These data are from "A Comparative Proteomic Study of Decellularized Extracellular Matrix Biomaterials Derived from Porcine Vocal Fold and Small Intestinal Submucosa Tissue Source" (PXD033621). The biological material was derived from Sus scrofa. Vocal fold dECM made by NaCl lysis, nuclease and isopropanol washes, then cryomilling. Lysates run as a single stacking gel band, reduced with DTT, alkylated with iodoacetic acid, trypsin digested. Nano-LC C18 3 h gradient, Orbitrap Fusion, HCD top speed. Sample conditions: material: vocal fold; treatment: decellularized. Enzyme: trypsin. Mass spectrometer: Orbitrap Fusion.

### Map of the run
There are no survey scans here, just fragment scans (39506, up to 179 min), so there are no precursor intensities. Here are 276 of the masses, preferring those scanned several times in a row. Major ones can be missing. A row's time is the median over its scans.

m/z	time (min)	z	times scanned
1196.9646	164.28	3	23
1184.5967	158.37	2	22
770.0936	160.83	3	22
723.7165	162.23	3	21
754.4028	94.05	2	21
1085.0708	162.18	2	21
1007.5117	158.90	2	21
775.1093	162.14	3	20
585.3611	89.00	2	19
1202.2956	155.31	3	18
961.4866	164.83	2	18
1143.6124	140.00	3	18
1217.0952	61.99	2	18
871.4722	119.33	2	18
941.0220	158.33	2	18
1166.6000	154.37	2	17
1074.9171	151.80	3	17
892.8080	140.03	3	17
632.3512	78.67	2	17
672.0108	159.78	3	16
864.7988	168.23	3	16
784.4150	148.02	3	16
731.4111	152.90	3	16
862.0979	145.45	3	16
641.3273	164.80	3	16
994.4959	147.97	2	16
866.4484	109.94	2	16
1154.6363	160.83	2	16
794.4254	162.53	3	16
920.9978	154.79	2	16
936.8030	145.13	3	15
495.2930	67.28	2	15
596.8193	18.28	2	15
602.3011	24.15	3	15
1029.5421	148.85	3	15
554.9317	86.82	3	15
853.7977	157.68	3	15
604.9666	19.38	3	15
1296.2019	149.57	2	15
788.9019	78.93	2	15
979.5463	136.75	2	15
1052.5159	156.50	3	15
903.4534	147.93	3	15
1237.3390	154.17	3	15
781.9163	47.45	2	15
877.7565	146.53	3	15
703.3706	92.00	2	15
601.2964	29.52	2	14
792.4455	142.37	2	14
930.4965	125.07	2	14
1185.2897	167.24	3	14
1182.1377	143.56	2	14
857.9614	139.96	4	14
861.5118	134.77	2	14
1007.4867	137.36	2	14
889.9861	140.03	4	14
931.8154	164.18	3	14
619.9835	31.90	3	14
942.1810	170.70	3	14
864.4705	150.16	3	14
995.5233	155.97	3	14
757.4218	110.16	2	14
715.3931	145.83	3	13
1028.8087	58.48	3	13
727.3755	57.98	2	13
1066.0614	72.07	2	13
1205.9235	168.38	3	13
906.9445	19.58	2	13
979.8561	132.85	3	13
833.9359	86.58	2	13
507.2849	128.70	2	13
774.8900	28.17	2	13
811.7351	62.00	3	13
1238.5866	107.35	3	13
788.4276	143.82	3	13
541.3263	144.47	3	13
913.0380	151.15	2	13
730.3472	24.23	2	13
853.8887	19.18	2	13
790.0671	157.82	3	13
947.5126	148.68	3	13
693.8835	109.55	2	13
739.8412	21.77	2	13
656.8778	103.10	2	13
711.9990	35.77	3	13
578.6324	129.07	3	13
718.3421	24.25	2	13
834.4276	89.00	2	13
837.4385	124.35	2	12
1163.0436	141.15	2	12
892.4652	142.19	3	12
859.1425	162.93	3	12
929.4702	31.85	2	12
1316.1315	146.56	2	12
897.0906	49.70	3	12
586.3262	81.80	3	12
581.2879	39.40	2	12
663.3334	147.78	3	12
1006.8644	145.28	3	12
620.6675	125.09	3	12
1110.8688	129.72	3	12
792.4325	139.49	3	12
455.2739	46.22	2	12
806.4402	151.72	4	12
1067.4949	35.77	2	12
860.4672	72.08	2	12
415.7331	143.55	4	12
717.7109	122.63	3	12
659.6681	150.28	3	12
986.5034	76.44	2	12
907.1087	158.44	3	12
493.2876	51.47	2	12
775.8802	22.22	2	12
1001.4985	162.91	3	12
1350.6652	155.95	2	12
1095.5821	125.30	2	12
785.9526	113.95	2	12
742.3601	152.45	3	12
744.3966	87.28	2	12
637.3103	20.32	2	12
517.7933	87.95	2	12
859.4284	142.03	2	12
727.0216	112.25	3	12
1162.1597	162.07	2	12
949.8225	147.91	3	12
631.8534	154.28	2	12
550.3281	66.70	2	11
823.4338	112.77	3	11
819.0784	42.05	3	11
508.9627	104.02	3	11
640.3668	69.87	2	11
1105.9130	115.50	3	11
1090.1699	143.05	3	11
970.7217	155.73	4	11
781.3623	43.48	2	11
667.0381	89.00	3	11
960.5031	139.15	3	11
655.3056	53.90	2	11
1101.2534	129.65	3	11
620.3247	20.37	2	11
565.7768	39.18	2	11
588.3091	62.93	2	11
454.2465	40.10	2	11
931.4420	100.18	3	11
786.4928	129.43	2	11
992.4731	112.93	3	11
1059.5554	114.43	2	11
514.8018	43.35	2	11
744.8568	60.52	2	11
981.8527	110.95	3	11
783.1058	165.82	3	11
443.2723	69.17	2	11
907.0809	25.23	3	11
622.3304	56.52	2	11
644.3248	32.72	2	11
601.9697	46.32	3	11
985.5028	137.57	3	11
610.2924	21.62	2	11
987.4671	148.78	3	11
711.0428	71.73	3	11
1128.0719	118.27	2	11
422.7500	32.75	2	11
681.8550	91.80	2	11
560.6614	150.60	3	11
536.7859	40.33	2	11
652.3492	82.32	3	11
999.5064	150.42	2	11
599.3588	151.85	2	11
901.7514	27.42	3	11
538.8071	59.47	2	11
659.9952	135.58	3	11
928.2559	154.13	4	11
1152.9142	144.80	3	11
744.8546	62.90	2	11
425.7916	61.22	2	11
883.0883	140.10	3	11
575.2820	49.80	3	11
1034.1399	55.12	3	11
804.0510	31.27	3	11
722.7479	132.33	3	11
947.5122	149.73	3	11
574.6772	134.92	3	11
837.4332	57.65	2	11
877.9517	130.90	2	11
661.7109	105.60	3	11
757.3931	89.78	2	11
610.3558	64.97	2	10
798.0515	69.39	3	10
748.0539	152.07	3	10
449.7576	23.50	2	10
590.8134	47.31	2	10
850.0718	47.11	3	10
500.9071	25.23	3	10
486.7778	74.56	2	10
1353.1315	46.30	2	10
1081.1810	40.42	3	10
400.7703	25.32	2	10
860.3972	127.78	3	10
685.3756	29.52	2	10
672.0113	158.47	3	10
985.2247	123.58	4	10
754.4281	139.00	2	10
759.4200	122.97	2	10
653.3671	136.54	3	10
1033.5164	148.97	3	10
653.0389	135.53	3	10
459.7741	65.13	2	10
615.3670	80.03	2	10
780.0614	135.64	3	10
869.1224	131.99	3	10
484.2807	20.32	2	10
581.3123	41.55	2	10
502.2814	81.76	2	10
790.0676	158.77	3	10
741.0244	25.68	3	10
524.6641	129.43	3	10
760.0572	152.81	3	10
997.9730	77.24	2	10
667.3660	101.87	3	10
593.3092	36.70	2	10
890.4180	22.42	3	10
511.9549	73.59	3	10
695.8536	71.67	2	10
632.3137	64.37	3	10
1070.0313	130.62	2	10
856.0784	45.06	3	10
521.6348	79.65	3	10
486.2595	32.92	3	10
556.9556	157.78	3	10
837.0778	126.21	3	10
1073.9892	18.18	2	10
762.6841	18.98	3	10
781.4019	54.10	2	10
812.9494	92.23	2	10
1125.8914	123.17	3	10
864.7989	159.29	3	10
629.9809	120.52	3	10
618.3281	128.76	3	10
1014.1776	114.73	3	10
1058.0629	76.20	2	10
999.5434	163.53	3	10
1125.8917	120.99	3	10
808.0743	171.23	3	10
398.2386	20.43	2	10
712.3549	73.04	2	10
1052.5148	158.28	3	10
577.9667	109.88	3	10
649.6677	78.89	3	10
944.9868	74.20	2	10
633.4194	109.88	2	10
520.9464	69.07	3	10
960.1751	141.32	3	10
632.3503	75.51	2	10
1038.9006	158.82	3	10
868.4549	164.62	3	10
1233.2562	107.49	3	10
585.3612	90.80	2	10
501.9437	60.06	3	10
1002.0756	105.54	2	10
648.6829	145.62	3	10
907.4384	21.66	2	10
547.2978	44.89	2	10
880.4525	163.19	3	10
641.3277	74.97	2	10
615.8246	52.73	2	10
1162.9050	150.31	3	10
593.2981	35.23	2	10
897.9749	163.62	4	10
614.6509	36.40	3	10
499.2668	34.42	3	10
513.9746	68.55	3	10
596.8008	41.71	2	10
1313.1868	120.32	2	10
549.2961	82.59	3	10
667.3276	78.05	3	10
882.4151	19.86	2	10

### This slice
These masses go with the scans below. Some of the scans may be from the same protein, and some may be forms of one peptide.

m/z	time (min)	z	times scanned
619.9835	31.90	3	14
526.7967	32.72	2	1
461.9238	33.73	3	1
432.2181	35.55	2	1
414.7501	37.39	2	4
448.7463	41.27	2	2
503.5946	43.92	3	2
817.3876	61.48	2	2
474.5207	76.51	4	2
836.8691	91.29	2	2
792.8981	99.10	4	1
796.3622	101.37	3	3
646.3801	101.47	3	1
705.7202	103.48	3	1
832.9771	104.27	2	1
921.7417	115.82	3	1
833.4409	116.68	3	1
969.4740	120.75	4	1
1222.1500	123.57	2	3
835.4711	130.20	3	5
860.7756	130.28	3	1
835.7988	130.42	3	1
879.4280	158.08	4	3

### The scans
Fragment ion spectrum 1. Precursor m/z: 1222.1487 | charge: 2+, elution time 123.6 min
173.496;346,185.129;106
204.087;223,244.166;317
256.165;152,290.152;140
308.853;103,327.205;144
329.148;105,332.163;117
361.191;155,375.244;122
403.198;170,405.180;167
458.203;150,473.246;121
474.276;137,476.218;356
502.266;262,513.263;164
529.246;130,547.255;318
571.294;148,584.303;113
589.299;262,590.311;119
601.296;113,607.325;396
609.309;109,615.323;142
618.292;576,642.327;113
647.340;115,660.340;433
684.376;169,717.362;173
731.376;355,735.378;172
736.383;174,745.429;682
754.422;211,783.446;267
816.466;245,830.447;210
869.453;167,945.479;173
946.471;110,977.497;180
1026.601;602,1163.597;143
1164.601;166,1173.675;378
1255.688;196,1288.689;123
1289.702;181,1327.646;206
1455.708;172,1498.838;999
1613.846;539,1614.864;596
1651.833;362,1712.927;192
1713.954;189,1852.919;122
Assigned peaks:
| m/z | ion |
|---|---|
| 244.166 | y2 |
| 745.429 | y7 |
| 816.466 | y8 |
| 1026.601 | y10 |
| 1173.675 | y11 |
| 1288.689 | y12 |
| 1498.838 | y14 |
| 1613.846 | y15 |
| 1712.927 | y16 |
| 185.129 | b2 |
| 256.165 | b3 |
| 474.276 | b5 |
| 589.299 | b6 |
| 660.340 | b7 |
| 731.376 | b8 |
| 830.447 | b9 |
| 945.479 | b10 |
| 571.294 | b6-H2O |
| 642.327 | b7-H2O |
| 290.152 | int(AAF) |
| 329.148 | int(ADAA) |
| 332.163 | int(PAY) |
| 361.191 | int(AAFA) |
| 403.198 | int(APAY) |
| 405.180 | int(AFAD) |
| 502.266 | int(PAYAV) |
| 1289.702 | y12 13C |
Ranking:
1. IAAFADAAVDPIDFPIAPAYAVPK | 0.99
Source protein: Acetyl-CoA acetyltransferase, mitochondrial (ACAT1, A0A4X1UUQ1)

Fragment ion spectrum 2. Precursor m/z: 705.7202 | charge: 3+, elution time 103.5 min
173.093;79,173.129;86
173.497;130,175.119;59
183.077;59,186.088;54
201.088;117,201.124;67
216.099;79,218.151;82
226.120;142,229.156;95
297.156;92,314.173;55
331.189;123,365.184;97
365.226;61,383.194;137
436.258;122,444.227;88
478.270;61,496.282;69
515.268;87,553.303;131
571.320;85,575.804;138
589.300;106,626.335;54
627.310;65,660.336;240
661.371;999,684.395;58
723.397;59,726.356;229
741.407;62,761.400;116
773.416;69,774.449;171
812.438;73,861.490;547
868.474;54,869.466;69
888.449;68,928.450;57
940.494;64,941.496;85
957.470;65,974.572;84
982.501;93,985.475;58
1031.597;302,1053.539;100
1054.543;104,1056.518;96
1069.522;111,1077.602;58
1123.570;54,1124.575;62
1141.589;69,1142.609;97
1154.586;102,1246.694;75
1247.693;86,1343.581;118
Assigned peaks:
| m/z | ion |
|---|---|
| 218.151 | y2 |
| 365.226 | y3 |
| 436.258 | y4 |
| 661.371 | y6 |
| 331.189 | y6++ |
| 774.449 | y7 |
| 861.490 | y8 |
| 974.572 | y9 |
| 1031.597 | y10 |
| 1246.694 | y12 |
| 201.088 | b2 |
| 314.173 | b3 |
| 684.395 | b7 |
| 869.466 | b9 |
| 1141.589 | b12 |
| 201.124 | y2-NH3 |
| 571.320 | y11-H2O++ |
| 183.077 | b2-H2O |
| 383.194 | b4-H2O |
| 496.282 | b5-H2O |
| 553.303 | b6-H2O |
| 723.397 | b8-H2O |
| 1123.570 | b12-H2O |
| 1124.575 | b12-NH3 |
| 173.093 | a2 |
| 186.088 | int(GQ) |
| 216.099 | int(QS) |
| 226.120 | int(PQ) |
| 297.156 | int(PQA) |
| 444.227 | int(PQAF) |
| 1247.693 | y12 13C |
Ranking:
1. EALSLGLGQSQGLSLPQAFAK | 0.99
Source protein: 26S proteasome non-ATPase regulatory subunit 9 (PSMD9, A0A8D0VEC5)

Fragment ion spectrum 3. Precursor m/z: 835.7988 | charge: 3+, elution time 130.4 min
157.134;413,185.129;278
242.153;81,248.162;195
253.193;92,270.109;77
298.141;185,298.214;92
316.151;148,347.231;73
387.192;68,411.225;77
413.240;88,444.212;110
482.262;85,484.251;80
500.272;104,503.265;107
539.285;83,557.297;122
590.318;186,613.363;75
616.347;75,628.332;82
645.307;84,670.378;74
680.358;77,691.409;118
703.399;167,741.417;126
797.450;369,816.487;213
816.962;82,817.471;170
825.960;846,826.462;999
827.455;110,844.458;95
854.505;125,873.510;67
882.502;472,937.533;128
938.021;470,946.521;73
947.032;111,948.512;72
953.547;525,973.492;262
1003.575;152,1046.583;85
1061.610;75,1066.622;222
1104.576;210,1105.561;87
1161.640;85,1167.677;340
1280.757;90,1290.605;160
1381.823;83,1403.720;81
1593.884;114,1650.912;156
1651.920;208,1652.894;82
Assigned peaks:
| m/z | ion |
|---|---|
| 248.162 | y2 |
| 347.231 | y3 |
| 590.318 | y5 |
| 703.399 | y6 |
| 816.487 | y7 |
| 953.547 | y8 |
| 1066.622 | y9 |
| 1167.677 | y10 |
| 1280.757 | y11 |
| 1381.823 | y12 |
| 691.409 | y12++ |
| 1593.884 | y14 |
| 797.450 | y14++ |
| 1650.912 | y15 |
| 825.960 | y15++ |
| 882.502 | y16++ |
| 946.521 | y17++ |
| 1046.583 | y19++ |
| 185.129 | b2 |
| 298.214 | b3 |
| 413.240 | b4 |
| 500.272 | b5 |
| 613.363 | b6 |
| 741.417 | b7 |
| 854.505 | b8 |
| 816.962 | y15-H2O++ |
| 873.510 | y16-H2O++ |
| 937.533 | y17-H2O++ |
| 938.021 | y17-NH3++ |
| 482.262 | b5-H2O |
| 157.134 | a2 |
| 242.153 | int(LQ) |
| 270.109 | int(GPD) |
| 298.141 | int(LDS-H2O) |
| 316.151 | int(LDS) |
| 444.212 | int(DSLQ) |
| 817.471 | y15-H2O++ 13C |
| 826.462 | y15++ 13C |
| 1651.920 | y15 13C |
Ranking:
1. ALLDSLQLGPDTLTIHLINEVTK as its M+1 isotope | 0.90
Source protein: Neutral alpha-glucosidase AB (GANAB, P79403)

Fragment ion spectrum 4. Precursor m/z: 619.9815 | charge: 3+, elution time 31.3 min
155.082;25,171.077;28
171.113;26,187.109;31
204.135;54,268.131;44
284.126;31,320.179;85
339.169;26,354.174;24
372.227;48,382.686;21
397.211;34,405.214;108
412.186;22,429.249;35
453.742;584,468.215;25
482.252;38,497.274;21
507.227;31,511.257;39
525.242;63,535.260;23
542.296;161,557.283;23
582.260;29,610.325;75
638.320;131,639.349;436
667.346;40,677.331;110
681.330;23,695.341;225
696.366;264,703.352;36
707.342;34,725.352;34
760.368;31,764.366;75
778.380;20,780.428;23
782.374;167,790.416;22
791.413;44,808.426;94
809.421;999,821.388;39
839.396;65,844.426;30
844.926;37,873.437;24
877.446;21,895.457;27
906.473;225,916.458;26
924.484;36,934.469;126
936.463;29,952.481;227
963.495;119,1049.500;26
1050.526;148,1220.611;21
Assigned peaks: -
Ranking: unknown

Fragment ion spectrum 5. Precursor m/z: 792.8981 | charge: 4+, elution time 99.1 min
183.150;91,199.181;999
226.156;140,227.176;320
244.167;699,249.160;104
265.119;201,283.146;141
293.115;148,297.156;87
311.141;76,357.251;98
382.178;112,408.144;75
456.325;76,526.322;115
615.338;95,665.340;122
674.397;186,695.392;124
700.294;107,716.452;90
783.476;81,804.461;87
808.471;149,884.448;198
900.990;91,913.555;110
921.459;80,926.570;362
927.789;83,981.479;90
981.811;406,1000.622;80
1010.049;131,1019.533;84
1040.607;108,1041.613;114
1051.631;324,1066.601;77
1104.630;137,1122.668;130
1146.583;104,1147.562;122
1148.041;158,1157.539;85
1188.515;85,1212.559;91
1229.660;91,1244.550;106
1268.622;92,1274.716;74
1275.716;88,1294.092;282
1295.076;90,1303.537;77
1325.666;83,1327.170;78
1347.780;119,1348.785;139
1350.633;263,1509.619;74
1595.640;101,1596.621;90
Assigned peaks:
| m/z | ion |
|---|---|
| 244.167 | y2 |
| 357.251 | y3 |
| 456.325 | y4 |
| 1051.631 | y9 |
| 526.322 | y9++ |
| 1122.668 | y10 |
| 1347.780 | y12 |
| 674.397 | y12++ |
| 1146.583 | y20++ |
| 1325.666 | y23++ |
| 981.479 | y25+++ |
| 227.176 | b2 |
| 226.156 | y2-H2O |
| 199.181 | a2 |
| 297.156 | int(PQA) |
| 408.144 | int(YED) |
| 695.392 | int(PTHFLV) |
| 1348.785 | y12 13C |
Ranking:
1. IIYEDDQC[Carboxymethyl]LAFHDISPQAPTHFLVIPK | 0.90
Source protein: HIT domain-containing protein (A0A4X1ULA3)

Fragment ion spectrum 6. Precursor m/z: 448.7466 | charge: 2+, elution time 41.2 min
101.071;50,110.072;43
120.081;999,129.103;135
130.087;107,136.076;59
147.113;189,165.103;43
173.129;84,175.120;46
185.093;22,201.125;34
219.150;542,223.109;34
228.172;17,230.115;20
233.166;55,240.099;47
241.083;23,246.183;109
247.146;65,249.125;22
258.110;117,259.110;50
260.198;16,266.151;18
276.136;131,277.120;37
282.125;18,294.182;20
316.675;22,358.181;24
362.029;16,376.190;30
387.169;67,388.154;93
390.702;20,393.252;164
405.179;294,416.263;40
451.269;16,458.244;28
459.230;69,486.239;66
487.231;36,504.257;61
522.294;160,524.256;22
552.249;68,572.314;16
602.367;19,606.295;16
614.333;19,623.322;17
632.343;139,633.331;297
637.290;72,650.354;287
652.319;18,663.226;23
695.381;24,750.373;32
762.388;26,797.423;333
Assigned peaks:
| m/z | ion |
|---|---|
| 147.113 | y1 |
| 246.183 | y2 |
| 393.252 | y3 |
| 522.294 | y4 |
| 650.354 | y5 |
| 797.423 | y6 |
| 247.146 | b2 |
| 129.103 | y1-H2O |
| 130.087 | y1-NH3 |
| 228.172 | y2-H2O |
| 632.343 | y5-H2O |
| 633.331 | y5-NH3 |
| 316.675 | y5-H2O++ |
| 390.702 | y6-NH3++ |
| 358.181 | b3-NH3 |
| 486.239 | b4-H2O |
| 219.150 | a2 |
| 230.115 | int(QE-CO) |
| 240.099 | int(QE-H2O) |
| 249.125 | int(EF-CO) |
| 258.110 | int(QE) |
| 259.110 | int(EF-H2O) |
| 276.136 | int(FQ) |
| 277.120 | int(EF) |
| 376.190 | int(EFV) |
| 387.169 | int(FQE-H2O) |
| 405.179 | int(FQE) |
| 552.249 | int(FQEF) |
| 101.071 | imm Q |
| 120.081 | imm F |
Ranking:
1. VFQEFVK | 0.99
Source protein: Annexin (A0A8D1I912)

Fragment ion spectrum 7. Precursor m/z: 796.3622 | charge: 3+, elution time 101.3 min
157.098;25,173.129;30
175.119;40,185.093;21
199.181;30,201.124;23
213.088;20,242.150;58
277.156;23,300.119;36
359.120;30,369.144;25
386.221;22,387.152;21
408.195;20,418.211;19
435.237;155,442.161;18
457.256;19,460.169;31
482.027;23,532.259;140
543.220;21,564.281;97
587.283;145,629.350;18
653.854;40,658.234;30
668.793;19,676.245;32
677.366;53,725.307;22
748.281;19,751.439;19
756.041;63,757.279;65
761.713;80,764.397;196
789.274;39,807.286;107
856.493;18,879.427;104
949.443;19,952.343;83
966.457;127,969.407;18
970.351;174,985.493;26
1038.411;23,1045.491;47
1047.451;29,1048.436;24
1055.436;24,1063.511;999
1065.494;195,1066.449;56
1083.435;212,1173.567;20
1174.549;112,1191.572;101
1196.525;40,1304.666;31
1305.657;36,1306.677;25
Assigned peaks:
| m/z | ion |
|---|---|
| 175.119 | y1 |
| 435.237 | y3 |
| 564.281 | y4 |
| 677.366 | y5 |
| 764.397 | y6 |
| 879.427 | y7 |
| 966.457 | y8 |
| 1063.511 | y9 |
| 532.259 | y9++ |
| 1191.572 | y10 |
| 1304.666 | y11 |
| 359.120 | b4 |
| 460.169 | b5 |
| 676.245 | b7 |
| 807.286 | b8 |
| 970.351 | b9 |
| 1083.435 | b10 |
| 1196.525 | b11 |
| 418.211 | y3-NH3 |
| 1045.491 | y9-H2O |
| 1173.567 | y10-H2O |
| 1174.549 | y10-NH3 |
| 587.283 | y10-H2O++ |
| 442.161 | b5-H2O |
| 658.234 | b7-H2O |
| 789.274 | b8-H2O |
| 952.343 | b9-H2O |
| 1055.436 | a10 |
| 157.098 | int(PS-CO) |
| 173.129 | int(SI-CO) |
| 185.093 | int(PS) |
| 201.124 | int(SI) |
| 242.150 | int(IQ) |
| 277.156 | int(YL) |
| 300.119 | int(PSD) |
| 387.152 | int(PSDS) |
| 408.195 | int(MYL) |
Ranking:
1. N[Deamidated]GGETSEMYLIQPSDSIEPYR | 0.98
Source protein: Fibrinogen beta chain (A0A480TMT6)

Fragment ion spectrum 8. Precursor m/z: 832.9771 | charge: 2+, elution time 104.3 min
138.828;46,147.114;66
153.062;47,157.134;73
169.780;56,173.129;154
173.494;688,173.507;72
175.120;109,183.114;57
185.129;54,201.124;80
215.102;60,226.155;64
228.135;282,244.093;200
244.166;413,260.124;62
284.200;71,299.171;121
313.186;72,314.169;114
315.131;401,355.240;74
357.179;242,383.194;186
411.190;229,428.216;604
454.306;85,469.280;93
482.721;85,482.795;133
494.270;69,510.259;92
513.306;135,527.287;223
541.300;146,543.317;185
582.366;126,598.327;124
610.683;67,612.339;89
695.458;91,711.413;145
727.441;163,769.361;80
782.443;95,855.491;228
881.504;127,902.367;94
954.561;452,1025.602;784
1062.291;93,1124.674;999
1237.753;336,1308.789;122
Assigned peaks:
| m/z | ion |
|---|---|
| 147.114 | y1 |
| 244.166 | y2 |
| 543.317 | y5 |
| 727.441 | y7 |
| 855.491 | y8 |
| 954.561 | y9 |
| 1025.602 | y10 |
| 513.306 | y10++ |
| 1124.674 | y11 |
| 1237.753 | y12 |
| 1308.789 | y13 |
| 228.135 | b2 |
| 357.179 | b3 |
| 428.216 | b4 |
| 541.300 | b5 |
| 711.413 | b7 |
| 226.155 | y2-H2O |
| 469.280 | y9-NH3++ |
| 411.190 | b4-NH3 |
| 157.134 | int(AI-CO) |
| 185.129 | int(AI) |
| 244.093 | int(NE) |
| 284.200 | int(AIV) |
| 299.171 | int(AVQ) |
| 313.186 | int(QAI) |
| 315.131 | int(NEA) |
Ranking:
1. INEAIVAVQAIIADPK | 0.90
Source protein: RNA transcription, translation and transport factor protein (RTRAF, A0A4X1W7W9)

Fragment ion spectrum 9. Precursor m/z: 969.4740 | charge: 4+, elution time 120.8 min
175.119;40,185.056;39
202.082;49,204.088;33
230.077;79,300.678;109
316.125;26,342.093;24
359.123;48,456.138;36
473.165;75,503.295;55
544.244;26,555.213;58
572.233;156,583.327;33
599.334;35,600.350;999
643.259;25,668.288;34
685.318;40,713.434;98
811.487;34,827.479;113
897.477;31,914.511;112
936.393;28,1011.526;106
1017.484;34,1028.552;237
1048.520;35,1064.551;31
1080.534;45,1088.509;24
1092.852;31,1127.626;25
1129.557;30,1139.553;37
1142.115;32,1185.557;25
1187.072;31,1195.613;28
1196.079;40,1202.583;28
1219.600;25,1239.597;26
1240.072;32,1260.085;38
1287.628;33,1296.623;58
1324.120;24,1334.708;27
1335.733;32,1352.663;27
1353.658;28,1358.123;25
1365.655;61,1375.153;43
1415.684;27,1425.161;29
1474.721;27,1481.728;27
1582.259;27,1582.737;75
Assigned peaks:
| m/z | ion |
|---|---|
| 175.119 | y1 |
| 503.295 | y4 |
| 600.350 | y5 |
| 300.678 | y5++ |
| 713.434 | y6 |
| 827.479 | y7 |
| 914.511 | y8 |
| 1028.552 | y9 |
| 1127.626 | y10 |
| 230.077 | b2 |
| 359.123 | b3 |
| 473.165 | b4 |
| 572.233 | b5 |
| 685.318 | b6 |
| 1324.120 | b22++ |
| 583.327 | y5-NH3 |
| 897.477 | y8-NH3 |
| 1011.526 | y9-NH3 |
| 342.093 | b3-NH3 |
| 456.138 | b4-NH3 |
| 555.213 | b5-NH3 |
| 668.288 | b6-NH3 |
| 202.082 | a2 |
| 316.125 | int(NSN) |
Ranking:
1. DNENVINEFSSELEKHQLYIDETVNSNIPTNLR | 0.90
Source protein: Fibrinogen beta chain (A0A480TMT6)

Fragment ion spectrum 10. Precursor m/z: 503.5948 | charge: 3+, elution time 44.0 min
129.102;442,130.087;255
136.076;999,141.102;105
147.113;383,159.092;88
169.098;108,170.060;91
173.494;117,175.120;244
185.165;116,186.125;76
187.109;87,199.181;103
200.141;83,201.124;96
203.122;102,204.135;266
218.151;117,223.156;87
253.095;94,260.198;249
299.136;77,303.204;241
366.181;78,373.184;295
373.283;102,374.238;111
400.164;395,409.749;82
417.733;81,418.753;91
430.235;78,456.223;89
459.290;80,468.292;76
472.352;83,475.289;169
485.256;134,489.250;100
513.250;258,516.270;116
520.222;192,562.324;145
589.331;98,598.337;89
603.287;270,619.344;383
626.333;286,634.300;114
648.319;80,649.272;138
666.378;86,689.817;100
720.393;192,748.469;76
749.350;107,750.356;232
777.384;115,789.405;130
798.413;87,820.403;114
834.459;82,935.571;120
Assigned peaks:
| m/z | ion |
|---|---|
| 147.113 | y1 |
| 204.135 | y2 |
| 303.204 | y3 |
| 374.238 | y4 |
| 475.289 | y5 |
| 562.324 | y6 |
| 619.344 | y7 |
| 720.393 | y8 |
| 400.164 | b3 |
| 513.250 | b4 |
| 626.333 | b5 |
| 789.405 | b6 |
| 129.102 | y1-H2O |
| 130.087 | y1-NH3 |
| 186.125 | y2-H2O |
| 187.109 | y2-NH3 |
| 485.256 | a4 |
| 598.337 | a5 |
| 253.095 | int(DH) |
| 366.181 | int(DHI) |
| 136.076 | imm Y |
Ranking:
1. FDHILYTGSTAVGK | 0.99
Source protein: Aldehyde dehydrogenase family 3 member A2 (A0A8D1AWL6)

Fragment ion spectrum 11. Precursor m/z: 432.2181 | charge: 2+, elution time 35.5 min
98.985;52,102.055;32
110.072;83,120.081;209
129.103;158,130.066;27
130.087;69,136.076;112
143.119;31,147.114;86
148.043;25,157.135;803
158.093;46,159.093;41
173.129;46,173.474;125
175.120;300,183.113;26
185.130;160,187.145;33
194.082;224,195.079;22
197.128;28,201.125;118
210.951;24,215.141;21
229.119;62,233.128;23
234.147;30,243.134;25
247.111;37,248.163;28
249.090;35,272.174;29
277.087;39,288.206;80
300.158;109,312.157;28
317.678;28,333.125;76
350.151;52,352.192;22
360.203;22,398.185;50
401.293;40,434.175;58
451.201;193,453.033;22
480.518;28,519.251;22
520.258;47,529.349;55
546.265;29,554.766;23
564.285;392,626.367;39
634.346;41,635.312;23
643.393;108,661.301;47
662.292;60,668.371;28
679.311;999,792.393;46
Assigned peaks:
| m/z | ion |
|---|---|
| 175.120 | y1 |
| 288.206 | y2 |
| 564.285 | y4 |
| 679.311 | y5 |
| 792.393 | y6 |
| 185.130 | b2 |
| 300.158 | b3 |
| 158.093 | y1-NH3 |
| 661.301 | y5-H2O |
| 662.292 | y5-NH3 |
| 157.135 | a2 |
| 201.125 | int(LD-CO) |
| 215.141 | int(EL-CO) |
| 229.119 | int(LD) |
| 243.134 | int(EL) |
| 249.090 | int(M[Oxidation]E-CO) |
| 277.087 | int(M[Oxidation]E) |
| 102.055 | imm E |
Ranking:
1. ALDM[Oxidation]ELR | 0.98
Source protein: Ankyrin repeat domain-containing protein 26 (A0A8D1STP0)

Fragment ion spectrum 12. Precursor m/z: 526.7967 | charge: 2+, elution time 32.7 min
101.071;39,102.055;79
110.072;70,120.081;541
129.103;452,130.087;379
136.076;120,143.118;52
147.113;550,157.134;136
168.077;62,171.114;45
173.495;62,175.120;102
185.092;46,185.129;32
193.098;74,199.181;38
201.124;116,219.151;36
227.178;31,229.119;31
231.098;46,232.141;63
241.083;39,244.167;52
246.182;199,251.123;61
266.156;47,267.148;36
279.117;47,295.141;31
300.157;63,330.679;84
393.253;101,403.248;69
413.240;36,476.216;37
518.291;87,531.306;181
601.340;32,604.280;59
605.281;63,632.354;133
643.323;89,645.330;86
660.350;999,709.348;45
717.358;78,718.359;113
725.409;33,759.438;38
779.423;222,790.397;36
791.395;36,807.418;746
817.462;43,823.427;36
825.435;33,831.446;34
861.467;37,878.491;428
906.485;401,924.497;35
Against scan 6, this peptide measures about 156.10 Da heavier. Recurring here: that scan's y1, y2 and y3. Moved by the same mass: scan 6's b2 to 403.248 (b3 here).
Assigned peaks:
| m/z | ion |
|---|---|
| 147.113 | y1 |
| 246.182 | y2 |
| 393.253 | y3 |
| 403.248 | b3 |
| 531.306 | b4 |
| 266.156 | b4++ |
| 660.350 | b5 |
| 330.679 | b5++ |
| 807.418 | b6 |
| 906.485 | b7 |
| 129.103 | y1-H2O |
| 130.087 | y1-NH3 |
| 643.323 | b5-NH3 |
| 790.397 | b6-NH3 |
| 632.354 | a5 |
| 779.423 | a6 |
| 878.491 | a7 |
| 518.291 | prec-NH3++ |
| 101.071 | imm Q |
| 102.055 | imm E |
| 120.081 | imm F |
| 791.395 | b6-NH3 13C |
Ranking:
1. RVFQEFVK | 0.99
Source protein: Annexin (A0A8D1I912)

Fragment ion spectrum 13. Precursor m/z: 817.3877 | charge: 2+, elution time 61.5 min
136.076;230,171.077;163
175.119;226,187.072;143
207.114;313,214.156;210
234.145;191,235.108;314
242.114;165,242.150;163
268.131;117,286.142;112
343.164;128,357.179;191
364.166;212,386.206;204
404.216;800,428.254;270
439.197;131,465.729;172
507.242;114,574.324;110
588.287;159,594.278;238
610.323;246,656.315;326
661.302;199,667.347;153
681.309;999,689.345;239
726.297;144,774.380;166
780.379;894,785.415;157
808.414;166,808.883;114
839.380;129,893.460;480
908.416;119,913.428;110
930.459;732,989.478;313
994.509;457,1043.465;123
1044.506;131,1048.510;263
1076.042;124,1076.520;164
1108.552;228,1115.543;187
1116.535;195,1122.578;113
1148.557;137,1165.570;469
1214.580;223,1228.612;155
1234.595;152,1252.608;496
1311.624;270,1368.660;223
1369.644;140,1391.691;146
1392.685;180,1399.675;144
Assigned peaks:
| m/z | ion |
|---|---|
| 234.145 | y2 |
| 507.242 | y5 |
| 594.278 | y6 |
| 681.309 | y7 |
| 780.379 | y8 |
| 893.460 | y9 |
| 994.509 | y10 |
| 1108.552 | y11 |
| 1165.570 | y12 |
| 1252.608 | y13 |
| 1399.675 | y14 |
| 235.108 | b2 |
| 1214.580 | b12 |
| 1148.557 | y12-NH3 |
| 1234.595 | y13-H2O |
| 364.166 | b3-H2O |
| 207.114 | a2 |
| 808.883 | prec-NH3++ |
| 386.206 | int(GNTL) |
| 428.254 | int(NTLV) |
Ranking:
1. FSFSGNTLVSSSADSK | 0.99
Source protein: Neutral alpha-glucosidase AB (GANAB, P79403)

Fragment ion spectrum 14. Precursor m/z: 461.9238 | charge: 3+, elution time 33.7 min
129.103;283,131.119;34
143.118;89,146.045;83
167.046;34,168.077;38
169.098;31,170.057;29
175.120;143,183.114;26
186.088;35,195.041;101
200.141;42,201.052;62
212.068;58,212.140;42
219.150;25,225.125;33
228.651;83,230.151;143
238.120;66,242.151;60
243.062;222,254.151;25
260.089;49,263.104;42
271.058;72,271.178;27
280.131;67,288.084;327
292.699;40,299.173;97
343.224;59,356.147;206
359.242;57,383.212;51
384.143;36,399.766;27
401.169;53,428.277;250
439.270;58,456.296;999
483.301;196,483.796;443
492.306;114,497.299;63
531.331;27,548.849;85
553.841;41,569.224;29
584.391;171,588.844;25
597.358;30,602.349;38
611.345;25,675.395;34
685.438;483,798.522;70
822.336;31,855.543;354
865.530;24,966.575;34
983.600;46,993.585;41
Assigned peaks: -
Ranking: no confident match

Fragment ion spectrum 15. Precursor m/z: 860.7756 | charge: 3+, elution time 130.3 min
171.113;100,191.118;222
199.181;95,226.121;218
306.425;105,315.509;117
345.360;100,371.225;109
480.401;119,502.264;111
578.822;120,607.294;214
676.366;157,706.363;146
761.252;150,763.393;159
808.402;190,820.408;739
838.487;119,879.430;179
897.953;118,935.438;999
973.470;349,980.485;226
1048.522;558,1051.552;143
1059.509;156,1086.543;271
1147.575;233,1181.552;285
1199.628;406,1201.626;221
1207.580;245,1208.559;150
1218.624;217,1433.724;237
Assigned peaks:
| m/z | ion |
|---|---|
| 607.294 | y5 |
| 706.363 | y6 |
| 763.393 | y7 |
| 820.408 | y8 |
| 935.438 | y9 |
| 1048.522 | y10 |
| 1147.575 | y11 |
| 1218.624 | y12 |
| 1086.543 | b9 |
| 1199.628 | b10 |
| 1433.724 | b12 |
| 199.181 | a2 |
| 171.113 | int(AV) |
| 226.121 | int(PQ) |
| 502.264 | int(LPQY) |
Ranking:
1. LLPQYLDQDLYAVIN[Deamidated]GGVEETTK | 0.90
Source protein: Aldehyde dehydrogenase family 3 member A2 (A0A8D1AWL6)

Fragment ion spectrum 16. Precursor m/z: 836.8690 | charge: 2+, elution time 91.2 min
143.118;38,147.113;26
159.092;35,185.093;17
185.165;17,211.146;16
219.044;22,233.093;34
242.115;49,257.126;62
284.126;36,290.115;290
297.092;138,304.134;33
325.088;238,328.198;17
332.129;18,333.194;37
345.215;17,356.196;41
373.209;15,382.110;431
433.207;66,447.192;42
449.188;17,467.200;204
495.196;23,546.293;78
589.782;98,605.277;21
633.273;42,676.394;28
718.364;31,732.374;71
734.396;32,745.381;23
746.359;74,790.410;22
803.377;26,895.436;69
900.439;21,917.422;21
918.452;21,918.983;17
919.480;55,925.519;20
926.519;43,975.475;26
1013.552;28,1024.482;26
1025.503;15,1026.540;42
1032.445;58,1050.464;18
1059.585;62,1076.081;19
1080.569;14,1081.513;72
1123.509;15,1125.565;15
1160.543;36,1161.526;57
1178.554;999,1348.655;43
Assigned peaks:
| m/z | ion |
|---|---|
| 147.113 | y1 |
| 433.207 | y4 |
| 546.293 | y5 |
| 732.374 | y6 |
| 895.436 | y7 |
| 1024.482 | y8 |
| 1081.513 | y9 |
| 1178.554 | y10 |
| 589.782 | y10++ |
| 1348.655 | y12 |
| 325.088 | b2 |
| 382.110 | b3 |
| 495.196 | b4 |
| 1160.543 | y10-H2O |
| 1161.526 | y10-NH3 |
| 297.092 | a2 |
| 467.200 | a4 |
| 211.146 | int(IP) |
| 219.044 | int(C[Carboxymethyl]G) |
| 284.126 | int(PGE) |
| 332.129 | int(C[Carboxymethyl]GI) |
| 447.192 | int(PGEY) |
| 633.273 | int(PGEYW) |
| 746.359 | int(PGEYWL) |
| 159.092 | imm W |
Ranking:
1. YC[Carboxymethyl]GIPGEYWLGNDK | 0.99
Source protein: Fibrinogen beta chain (A0A480TMT6)

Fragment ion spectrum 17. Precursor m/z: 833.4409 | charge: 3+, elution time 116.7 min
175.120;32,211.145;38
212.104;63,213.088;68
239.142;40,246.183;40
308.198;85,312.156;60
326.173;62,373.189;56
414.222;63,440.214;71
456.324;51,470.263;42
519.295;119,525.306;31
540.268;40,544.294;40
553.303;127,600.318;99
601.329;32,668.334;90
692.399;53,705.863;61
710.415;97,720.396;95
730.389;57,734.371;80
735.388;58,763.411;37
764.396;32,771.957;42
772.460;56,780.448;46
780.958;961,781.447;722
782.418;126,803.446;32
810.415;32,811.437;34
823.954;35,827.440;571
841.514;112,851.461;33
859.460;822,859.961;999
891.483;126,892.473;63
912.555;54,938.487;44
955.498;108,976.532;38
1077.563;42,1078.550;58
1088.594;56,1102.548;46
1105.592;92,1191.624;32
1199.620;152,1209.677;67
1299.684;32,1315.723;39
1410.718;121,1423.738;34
Assigned peaks:
| m/z | ion |
|---|---|
| 175.120 | y1 |
| 730.389 | y6 |
| 827.440 | y7 |
| 414.222 | y7++ |
| 955.498 | y8 |
| 1199.620 | y10 |
| 600.318 | y10++ |
| 1410.718 | y12 |
| 705.863 | y12++ |
| 859.460 | y15++ |
| 326.173 | b3 |
| 540.268 | b5 |
| 668.334 | b6 |
| 1088.594 | b10 |
| 1299.684 | b12 |
| 810.415 | y7-NH3 |
| 938.487 | y8-NH3 |
| 1078.550 | y19-NH3++ |
| 763.411 | b7-H2O |
| 764.396 | b7-NH3 |
| 308.198 | int(LPP) |
| 312.156 | int(PDV) |
| 373.189 | int(PFQ) |
| 440.214 | int(PDVQ) |
| 519.295 | int(PPLPN) |
| 553.303 | int(PDVQL) |
| 859.961 | y15++ 13C |
Ranking:
1. LDPDVQLPPLPNPFQPGQEQLR | 0.99
Source protein: Cell growth regulator with EF hand domain protein 1 (CGREF1, A0A8D1BDR3)

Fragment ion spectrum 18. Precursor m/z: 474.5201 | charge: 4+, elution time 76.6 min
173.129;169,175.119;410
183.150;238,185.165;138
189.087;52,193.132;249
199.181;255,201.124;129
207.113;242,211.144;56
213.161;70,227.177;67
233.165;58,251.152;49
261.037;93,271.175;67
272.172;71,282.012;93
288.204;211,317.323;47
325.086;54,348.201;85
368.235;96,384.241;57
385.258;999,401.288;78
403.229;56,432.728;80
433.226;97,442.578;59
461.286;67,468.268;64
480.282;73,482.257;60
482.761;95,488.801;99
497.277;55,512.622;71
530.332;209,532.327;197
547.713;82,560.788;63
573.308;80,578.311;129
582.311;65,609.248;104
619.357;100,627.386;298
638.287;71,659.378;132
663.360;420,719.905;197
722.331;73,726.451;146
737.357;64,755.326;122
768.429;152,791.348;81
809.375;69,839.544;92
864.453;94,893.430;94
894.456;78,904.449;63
Assigned peaks:
| m/z | ion |
|---|---|
| 175.119 | y1 |
| 288.204 | y2 |
| 385.258 | y3 |
| 193.132 | y3++ |
| 532.327 | y4 |
| 619.357 | y5 |
| 227.177 | b2 |
| 864.453 | b7 |
| 432.728 | b7++ |
| 482.257 | b8++ |
| 582.311 | b10++ |
| 271.175 | y2-NH3 |
| 368.235 | y3-NH3 |
| 573.308 | b10-H2O++ |
| 199.181 | a2 |
| 609.248 | int(PC[Carboxymethyl]NHV) |
| 722.331 | int(PC[Carboxymethyl]NHVL) |
Ranking:
1. IIKPC[Carboxymethyl]NHVLSLSFPIR | 0.99
Source protein: Glutamate dehydrogenase 1, mitochondrial (GLUD1, P42174)

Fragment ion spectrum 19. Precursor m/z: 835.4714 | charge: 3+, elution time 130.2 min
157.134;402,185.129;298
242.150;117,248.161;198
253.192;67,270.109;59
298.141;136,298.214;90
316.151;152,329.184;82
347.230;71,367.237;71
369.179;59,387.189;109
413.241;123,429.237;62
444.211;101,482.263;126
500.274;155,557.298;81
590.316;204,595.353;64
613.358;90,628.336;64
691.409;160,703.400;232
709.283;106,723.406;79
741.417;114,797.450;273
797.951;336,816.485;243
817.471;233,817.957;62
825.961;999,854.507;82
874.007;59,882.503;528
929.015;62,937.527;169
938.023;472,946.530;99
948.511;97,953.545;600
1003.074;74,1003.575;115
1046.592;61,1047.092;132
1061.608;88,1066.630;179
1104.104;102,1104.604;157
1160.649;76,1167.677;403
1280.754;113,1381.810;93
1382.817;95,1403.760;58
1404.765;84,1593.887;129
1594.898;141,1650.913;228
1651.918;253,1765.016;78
Assigned peaks:
| m/z | ion |
|---|---|
| 248.161 | y2 |
| 347.230 | y3 |
| 590.316 | y5 |
| 703.400 | y6 |
| 816.485 | y7 |
| 953.545 | y8 |
| 1066.630 | y9 |
| 1167.677 | y10 |
| 1280.754 | y11 |
| 1381.810 | y12 |
| 691.409 | y12++ |
| 1593.887 | y14 |
| 797.450 | y14++ |
| 1650.913 | y15 |
| 825.961 | y15++ |
| 882.503 | y16++ |
| 946.530 | y17++ |
| 1003.074 | y18++ |
| 1046.592 | y19++ |
| 1104.104 | y20++ |
| 1160.649 | y21++ |
| 185.129 | b2 |
| 298.214 | b3 |
| 413.241 | b4 |
| 500.274 | b5 |
| 613.358 | b6 |
| 741.417 | b7 |
| 854.507 | b8 |
| 937.527 | y17-H2O++ |
| 938.023 | y17-NH3++ |
| 482.263 | b5-H2O |
| 595.353 | b6-H2O |
| 723.406 | b7-H2O |
| 157.134 | a2 |
| 242.150 | int(LQ) |
| 270.109 | int(GPD) |
| 298.141 | int(LDS-H2O) |
| 316.151 | int(LDS) |
| 329.184 | int(SLQ) |
| 429.237 | int(LLDS) |
| 444.211 | int(DSLQ) |
| 797.951 | y14++ 13C |
| 1003.575 | y18++ 13C |
| 1047.092 | y19++ 13C |
| 1104.604 | y20++ 13C |
| 1382.817 | y12 13C |
| 1594.898 | y14 13C |
| 1651.918 | y15 13C |
Ranking:
1. ALLDSLQLGPDTLTIHLINEVTK | 0.99
Source protein: Neutral alpha-glucosidase AB (GANAB, P79403)

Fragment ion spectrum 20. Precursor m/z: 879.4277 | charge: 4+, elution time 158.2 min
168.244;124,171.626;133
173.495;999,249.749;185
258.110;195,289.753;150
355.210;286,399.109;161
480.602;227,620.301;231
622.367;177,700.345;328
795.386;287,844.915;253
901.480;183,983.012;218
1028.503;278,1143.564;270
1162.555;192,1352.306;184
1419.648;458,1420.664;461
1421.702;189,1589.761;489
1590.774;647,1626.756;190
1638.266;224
Assigned peaks:
| m/z | ion |
|---|---|
| 355.210 | y3 |
| 700.345 | y6 |
| 1028.503 | y9 |
| 1143.564 | y10 |
| 1419.648 | y12 |
| 1589.761 | y14 |
| 795.386 | y14++ |
| 844.915 | y15++ |
| 983.012 | y17++ |
| 620.301 | b6 |
| 258.110 | int(QE) |
| 1590.774 | y14 13C |
Ranking:
1. FQSSAVMALQEASEAYLVGLFEDTNLC[Carboxymethyl]AIHAK | 0.90
Source protein: a variant or close relative of Histone H3.3 (H3-3A, Q71LE2)

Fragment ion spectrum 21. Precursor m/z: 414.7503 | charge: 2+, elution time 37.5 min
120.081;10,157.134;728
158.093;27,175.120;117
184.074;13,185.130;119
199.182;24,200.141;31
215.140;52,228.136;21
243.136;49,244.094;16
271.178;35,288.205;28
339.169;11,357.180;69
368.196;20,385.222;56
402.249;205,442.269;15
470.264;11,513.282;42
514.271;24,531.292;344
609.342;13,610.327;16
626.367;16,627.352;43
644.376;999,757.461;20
Assigned peaks:
| m/z | ion |
|---|---|
| 175.120 | y1 |
| 288.205 | y2 |
| 402.249 | y3 |
| 531.292 | y4 |
| 644.376 | y5 |
| 757.461 | y6 |
| 185.130 | b2 |
| 158.093 | y1-NH3 |
| 271.178 | y2-NH3 |
| 385.222 | y3-NH3 |
| 513.282 | y4-H2O |
| 626.367 | y5-H2O |
| 627.352 | y5-NH3 |
| 157.134 | a2 |
| 200.141 | int(NL-CO) |
| 215.140 | int(LE-CO) |
| 228.136 | int(NL) |
| 243.136 | int(LE) |
| 244.094 | int(EN) |
| 339.169 | int(LEN-H2O) |
| 357.180 | int(LEN) |
| 470.264 | int(ILEN) |
Ranking:
1. AILENLR | 0.98
Source protein: Fibrinogen beta chain (A0A480TMT6)

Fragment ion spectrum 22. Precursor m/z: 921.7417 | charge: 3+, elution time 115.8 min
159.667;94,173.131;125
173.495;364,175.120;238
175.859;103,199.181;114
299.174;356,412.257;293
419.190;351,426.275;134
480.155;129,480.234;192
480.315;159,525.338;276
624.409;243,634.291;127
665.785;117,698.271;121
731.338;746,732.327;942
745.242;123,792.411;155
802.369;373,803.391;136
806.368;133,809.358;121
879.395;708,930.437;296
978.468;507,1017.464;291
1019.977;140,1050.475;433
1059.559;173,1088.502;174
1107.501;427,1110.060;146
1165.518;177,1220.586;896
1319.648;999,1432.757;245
Assigned peaks:
| m/z | ion |
|---|---|
| 175.120 | y1 |
| 419.190 | y3 |
| 634.291 | y5 |
| 731.338 | y6 |
| 802.369 | y7 |
| 930.437 | y8 |
| 1017.464 | y9 |
| 1088.502 | y10 |
| 732.327 | y13++ |
Ranking:
1. FGQDFSTFLEAGVEM[Oxidation]ASQAPSQEDR | 0.90
Source protein: Talin 1 (TLN1, A0A8D0MJU2)

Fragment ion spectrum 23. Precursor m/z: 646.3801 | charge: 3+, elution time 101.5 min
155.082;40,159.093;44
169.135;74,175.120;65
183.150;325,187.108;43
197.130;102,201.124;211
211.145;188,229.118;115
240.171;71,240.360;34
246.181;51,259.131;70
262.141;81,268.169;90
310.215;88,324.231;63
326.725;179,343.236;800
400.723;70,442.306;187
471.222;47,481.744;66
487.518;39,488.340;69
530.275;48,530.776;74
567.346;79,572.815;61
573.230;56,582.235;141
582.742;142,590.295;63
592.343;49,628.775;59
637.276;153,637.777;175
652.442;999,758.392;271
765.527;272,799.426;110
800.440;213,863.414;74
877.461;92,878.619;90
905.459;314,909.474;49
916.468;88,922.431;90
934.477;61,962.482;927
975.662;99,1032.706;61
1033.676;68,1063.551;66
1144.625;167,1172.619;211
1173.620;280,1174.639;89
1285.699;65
Assigned peaks:
| m/z | ion |
|---|---|
| 246.181 | y2 |
| 343.236 | y3 |
| 442.306 | y4 |
| 652.442 | y6 |
| 326.725 | y6++ |
| 765.527 | y7 |
| 878.619 | y8 |
| 975.662 | y9 |
| 488.340 | y9++ |
| 758.392 | b6 |
| 905.459 | b7 |
| 962.482 | b8 |
| 481.744 | b8++ |
| 530.275 | b9++ |
| 1172.619 | b10 |
| 1285.699 | b11 |
| 877.461 | a7 |
| 1144.625 | a10 |
| 155.082 | int(GP) |
| 169.135 | int(VP-CO) |
| 183.150 | int(PI-CO) |
| 197.130 | int(VP) |
| 211.145 | int(PI) |
| 268.169 | int(GPI) |
| 310.215 | int(PIV) |
| 324.231 | int(PIL) |
| 1173.620 | b10 13C |
Ranking:
1. VMREEIFGPILPIVPVK | 0.99
Source protein: Aldehyde dehydrogenase family 3 member A2 (A0A8D1AWL6)

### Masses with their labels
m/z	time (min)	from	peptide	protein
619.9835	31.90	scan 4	no label	-
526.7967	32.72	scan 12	RVFQEFVK	Annexin (A0A8D1I912)
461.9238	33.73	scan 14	no label	-
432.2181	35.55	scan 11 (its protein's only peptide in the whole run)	ALDM[Oxidation]ELR	Ankyrin repeat domain-containing protein 26 (A0A8D1STP0) (rests on one peptide)
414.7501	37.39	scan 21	AILENLR	Fibrinogen beta chain (A0A480TMT6)
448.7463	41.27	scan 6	VFQEFVK	Annexin (A0A8D1I912)
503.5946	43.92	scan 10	FDHILYTGSTAVGK	Aldehyde dehydrogenase family 3 member A2 (A0A8D1AWL6)
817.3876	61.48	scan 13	FSFSGNTLVSSSADSK	GANAB
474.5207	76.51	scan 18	IIKPC[Carboxymethyl]NHVLSLSFPIR	GLUD1
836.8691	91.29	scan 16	YC[Carboxymethyl]GIPGEYWLGNDK	Fibrinogen beta chain (A0A480TMT6)
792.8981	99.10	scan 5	IIYEDDQC[Carboxymethyl]LAFHDISPQAPTHFLVIPK	HIT domain-containing protein (A0A4X1ULA3)
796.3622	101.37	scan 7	N[Deamidated]GGETSEMYLIQPSDSIEPYR	Fibrinogen beta chain (A0A480TMT6)
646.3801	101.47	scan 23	VMREEIFGPILPIVPVK	Aldehyde dehydrogenase family 3 member A2 (A0A8D1AWL6)
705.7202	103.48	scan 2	EALSLGLGQSQGLSLPQAFAK	PSMD9
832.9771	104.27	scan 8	INEAIVAVQAIIADPK	RTRAF
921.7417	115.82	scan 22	FGQDFSTFLEAGVEM[Oxidation]ASQAPSQEDR	TLN1
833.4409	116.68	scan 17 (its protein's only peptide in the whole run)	LDPDVQLPPLPNPFQPGQEQLR	CGREF1 (rests on one peptide)
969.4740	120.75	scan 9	DNENVINEFSSELEKHQLYIDETVNSNIPTNLR	Fibrinogen beta chain (A0A480TMT6)
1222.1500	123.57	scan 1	IAAFADAAVDPIDFPIAPAYAVPK	ACAT1
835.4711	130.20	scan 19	ALLDSLQLGPDTLTIHLINEVTK	GANAB
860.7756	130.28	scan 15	LLPQYLDQDLYAVIN[Deamidated]GGVEETTK	Aldehyde dehydrogenase family 3 member A2 (A0A8D1AWL6)
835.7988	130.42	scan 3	ALLDSLQLGPDTLTIHLINEVTK as its M+1 isotope	GANAB
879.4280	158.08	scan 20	FQSSAVMALQEASEAYLVGLFEDTNLC[Carboxymethyl]AIHAK	a variant or close relative of H3-3A

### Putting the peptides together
- Scans 3, 13 and 19: 2 peptides of Neutral alpha-glucosidase AB (GANAB, P79403). These scans cover residues 62-84 and 865-880 of its 944 residues.
- Scans 6 and 12: 2 peptides of Annexin (A0A8D1I912). These scans cover residues 561-568 of its 702 residues.
- Scans 7, 9, 16 and 21: 4 peptides of Fibrinogen beta chain (A0A480TMT6). These scans cover residues 168-200, 204-210, 251-271 and 319-332 of its 495 residues.
- Scans 10, 15 and 23: 3 peptides of Aldehyde dehydrogenase family 3 member A2 (A0A8D1AWL6). These scans cover residues 227-249, 255-268 and 404-420 of its 578 residues.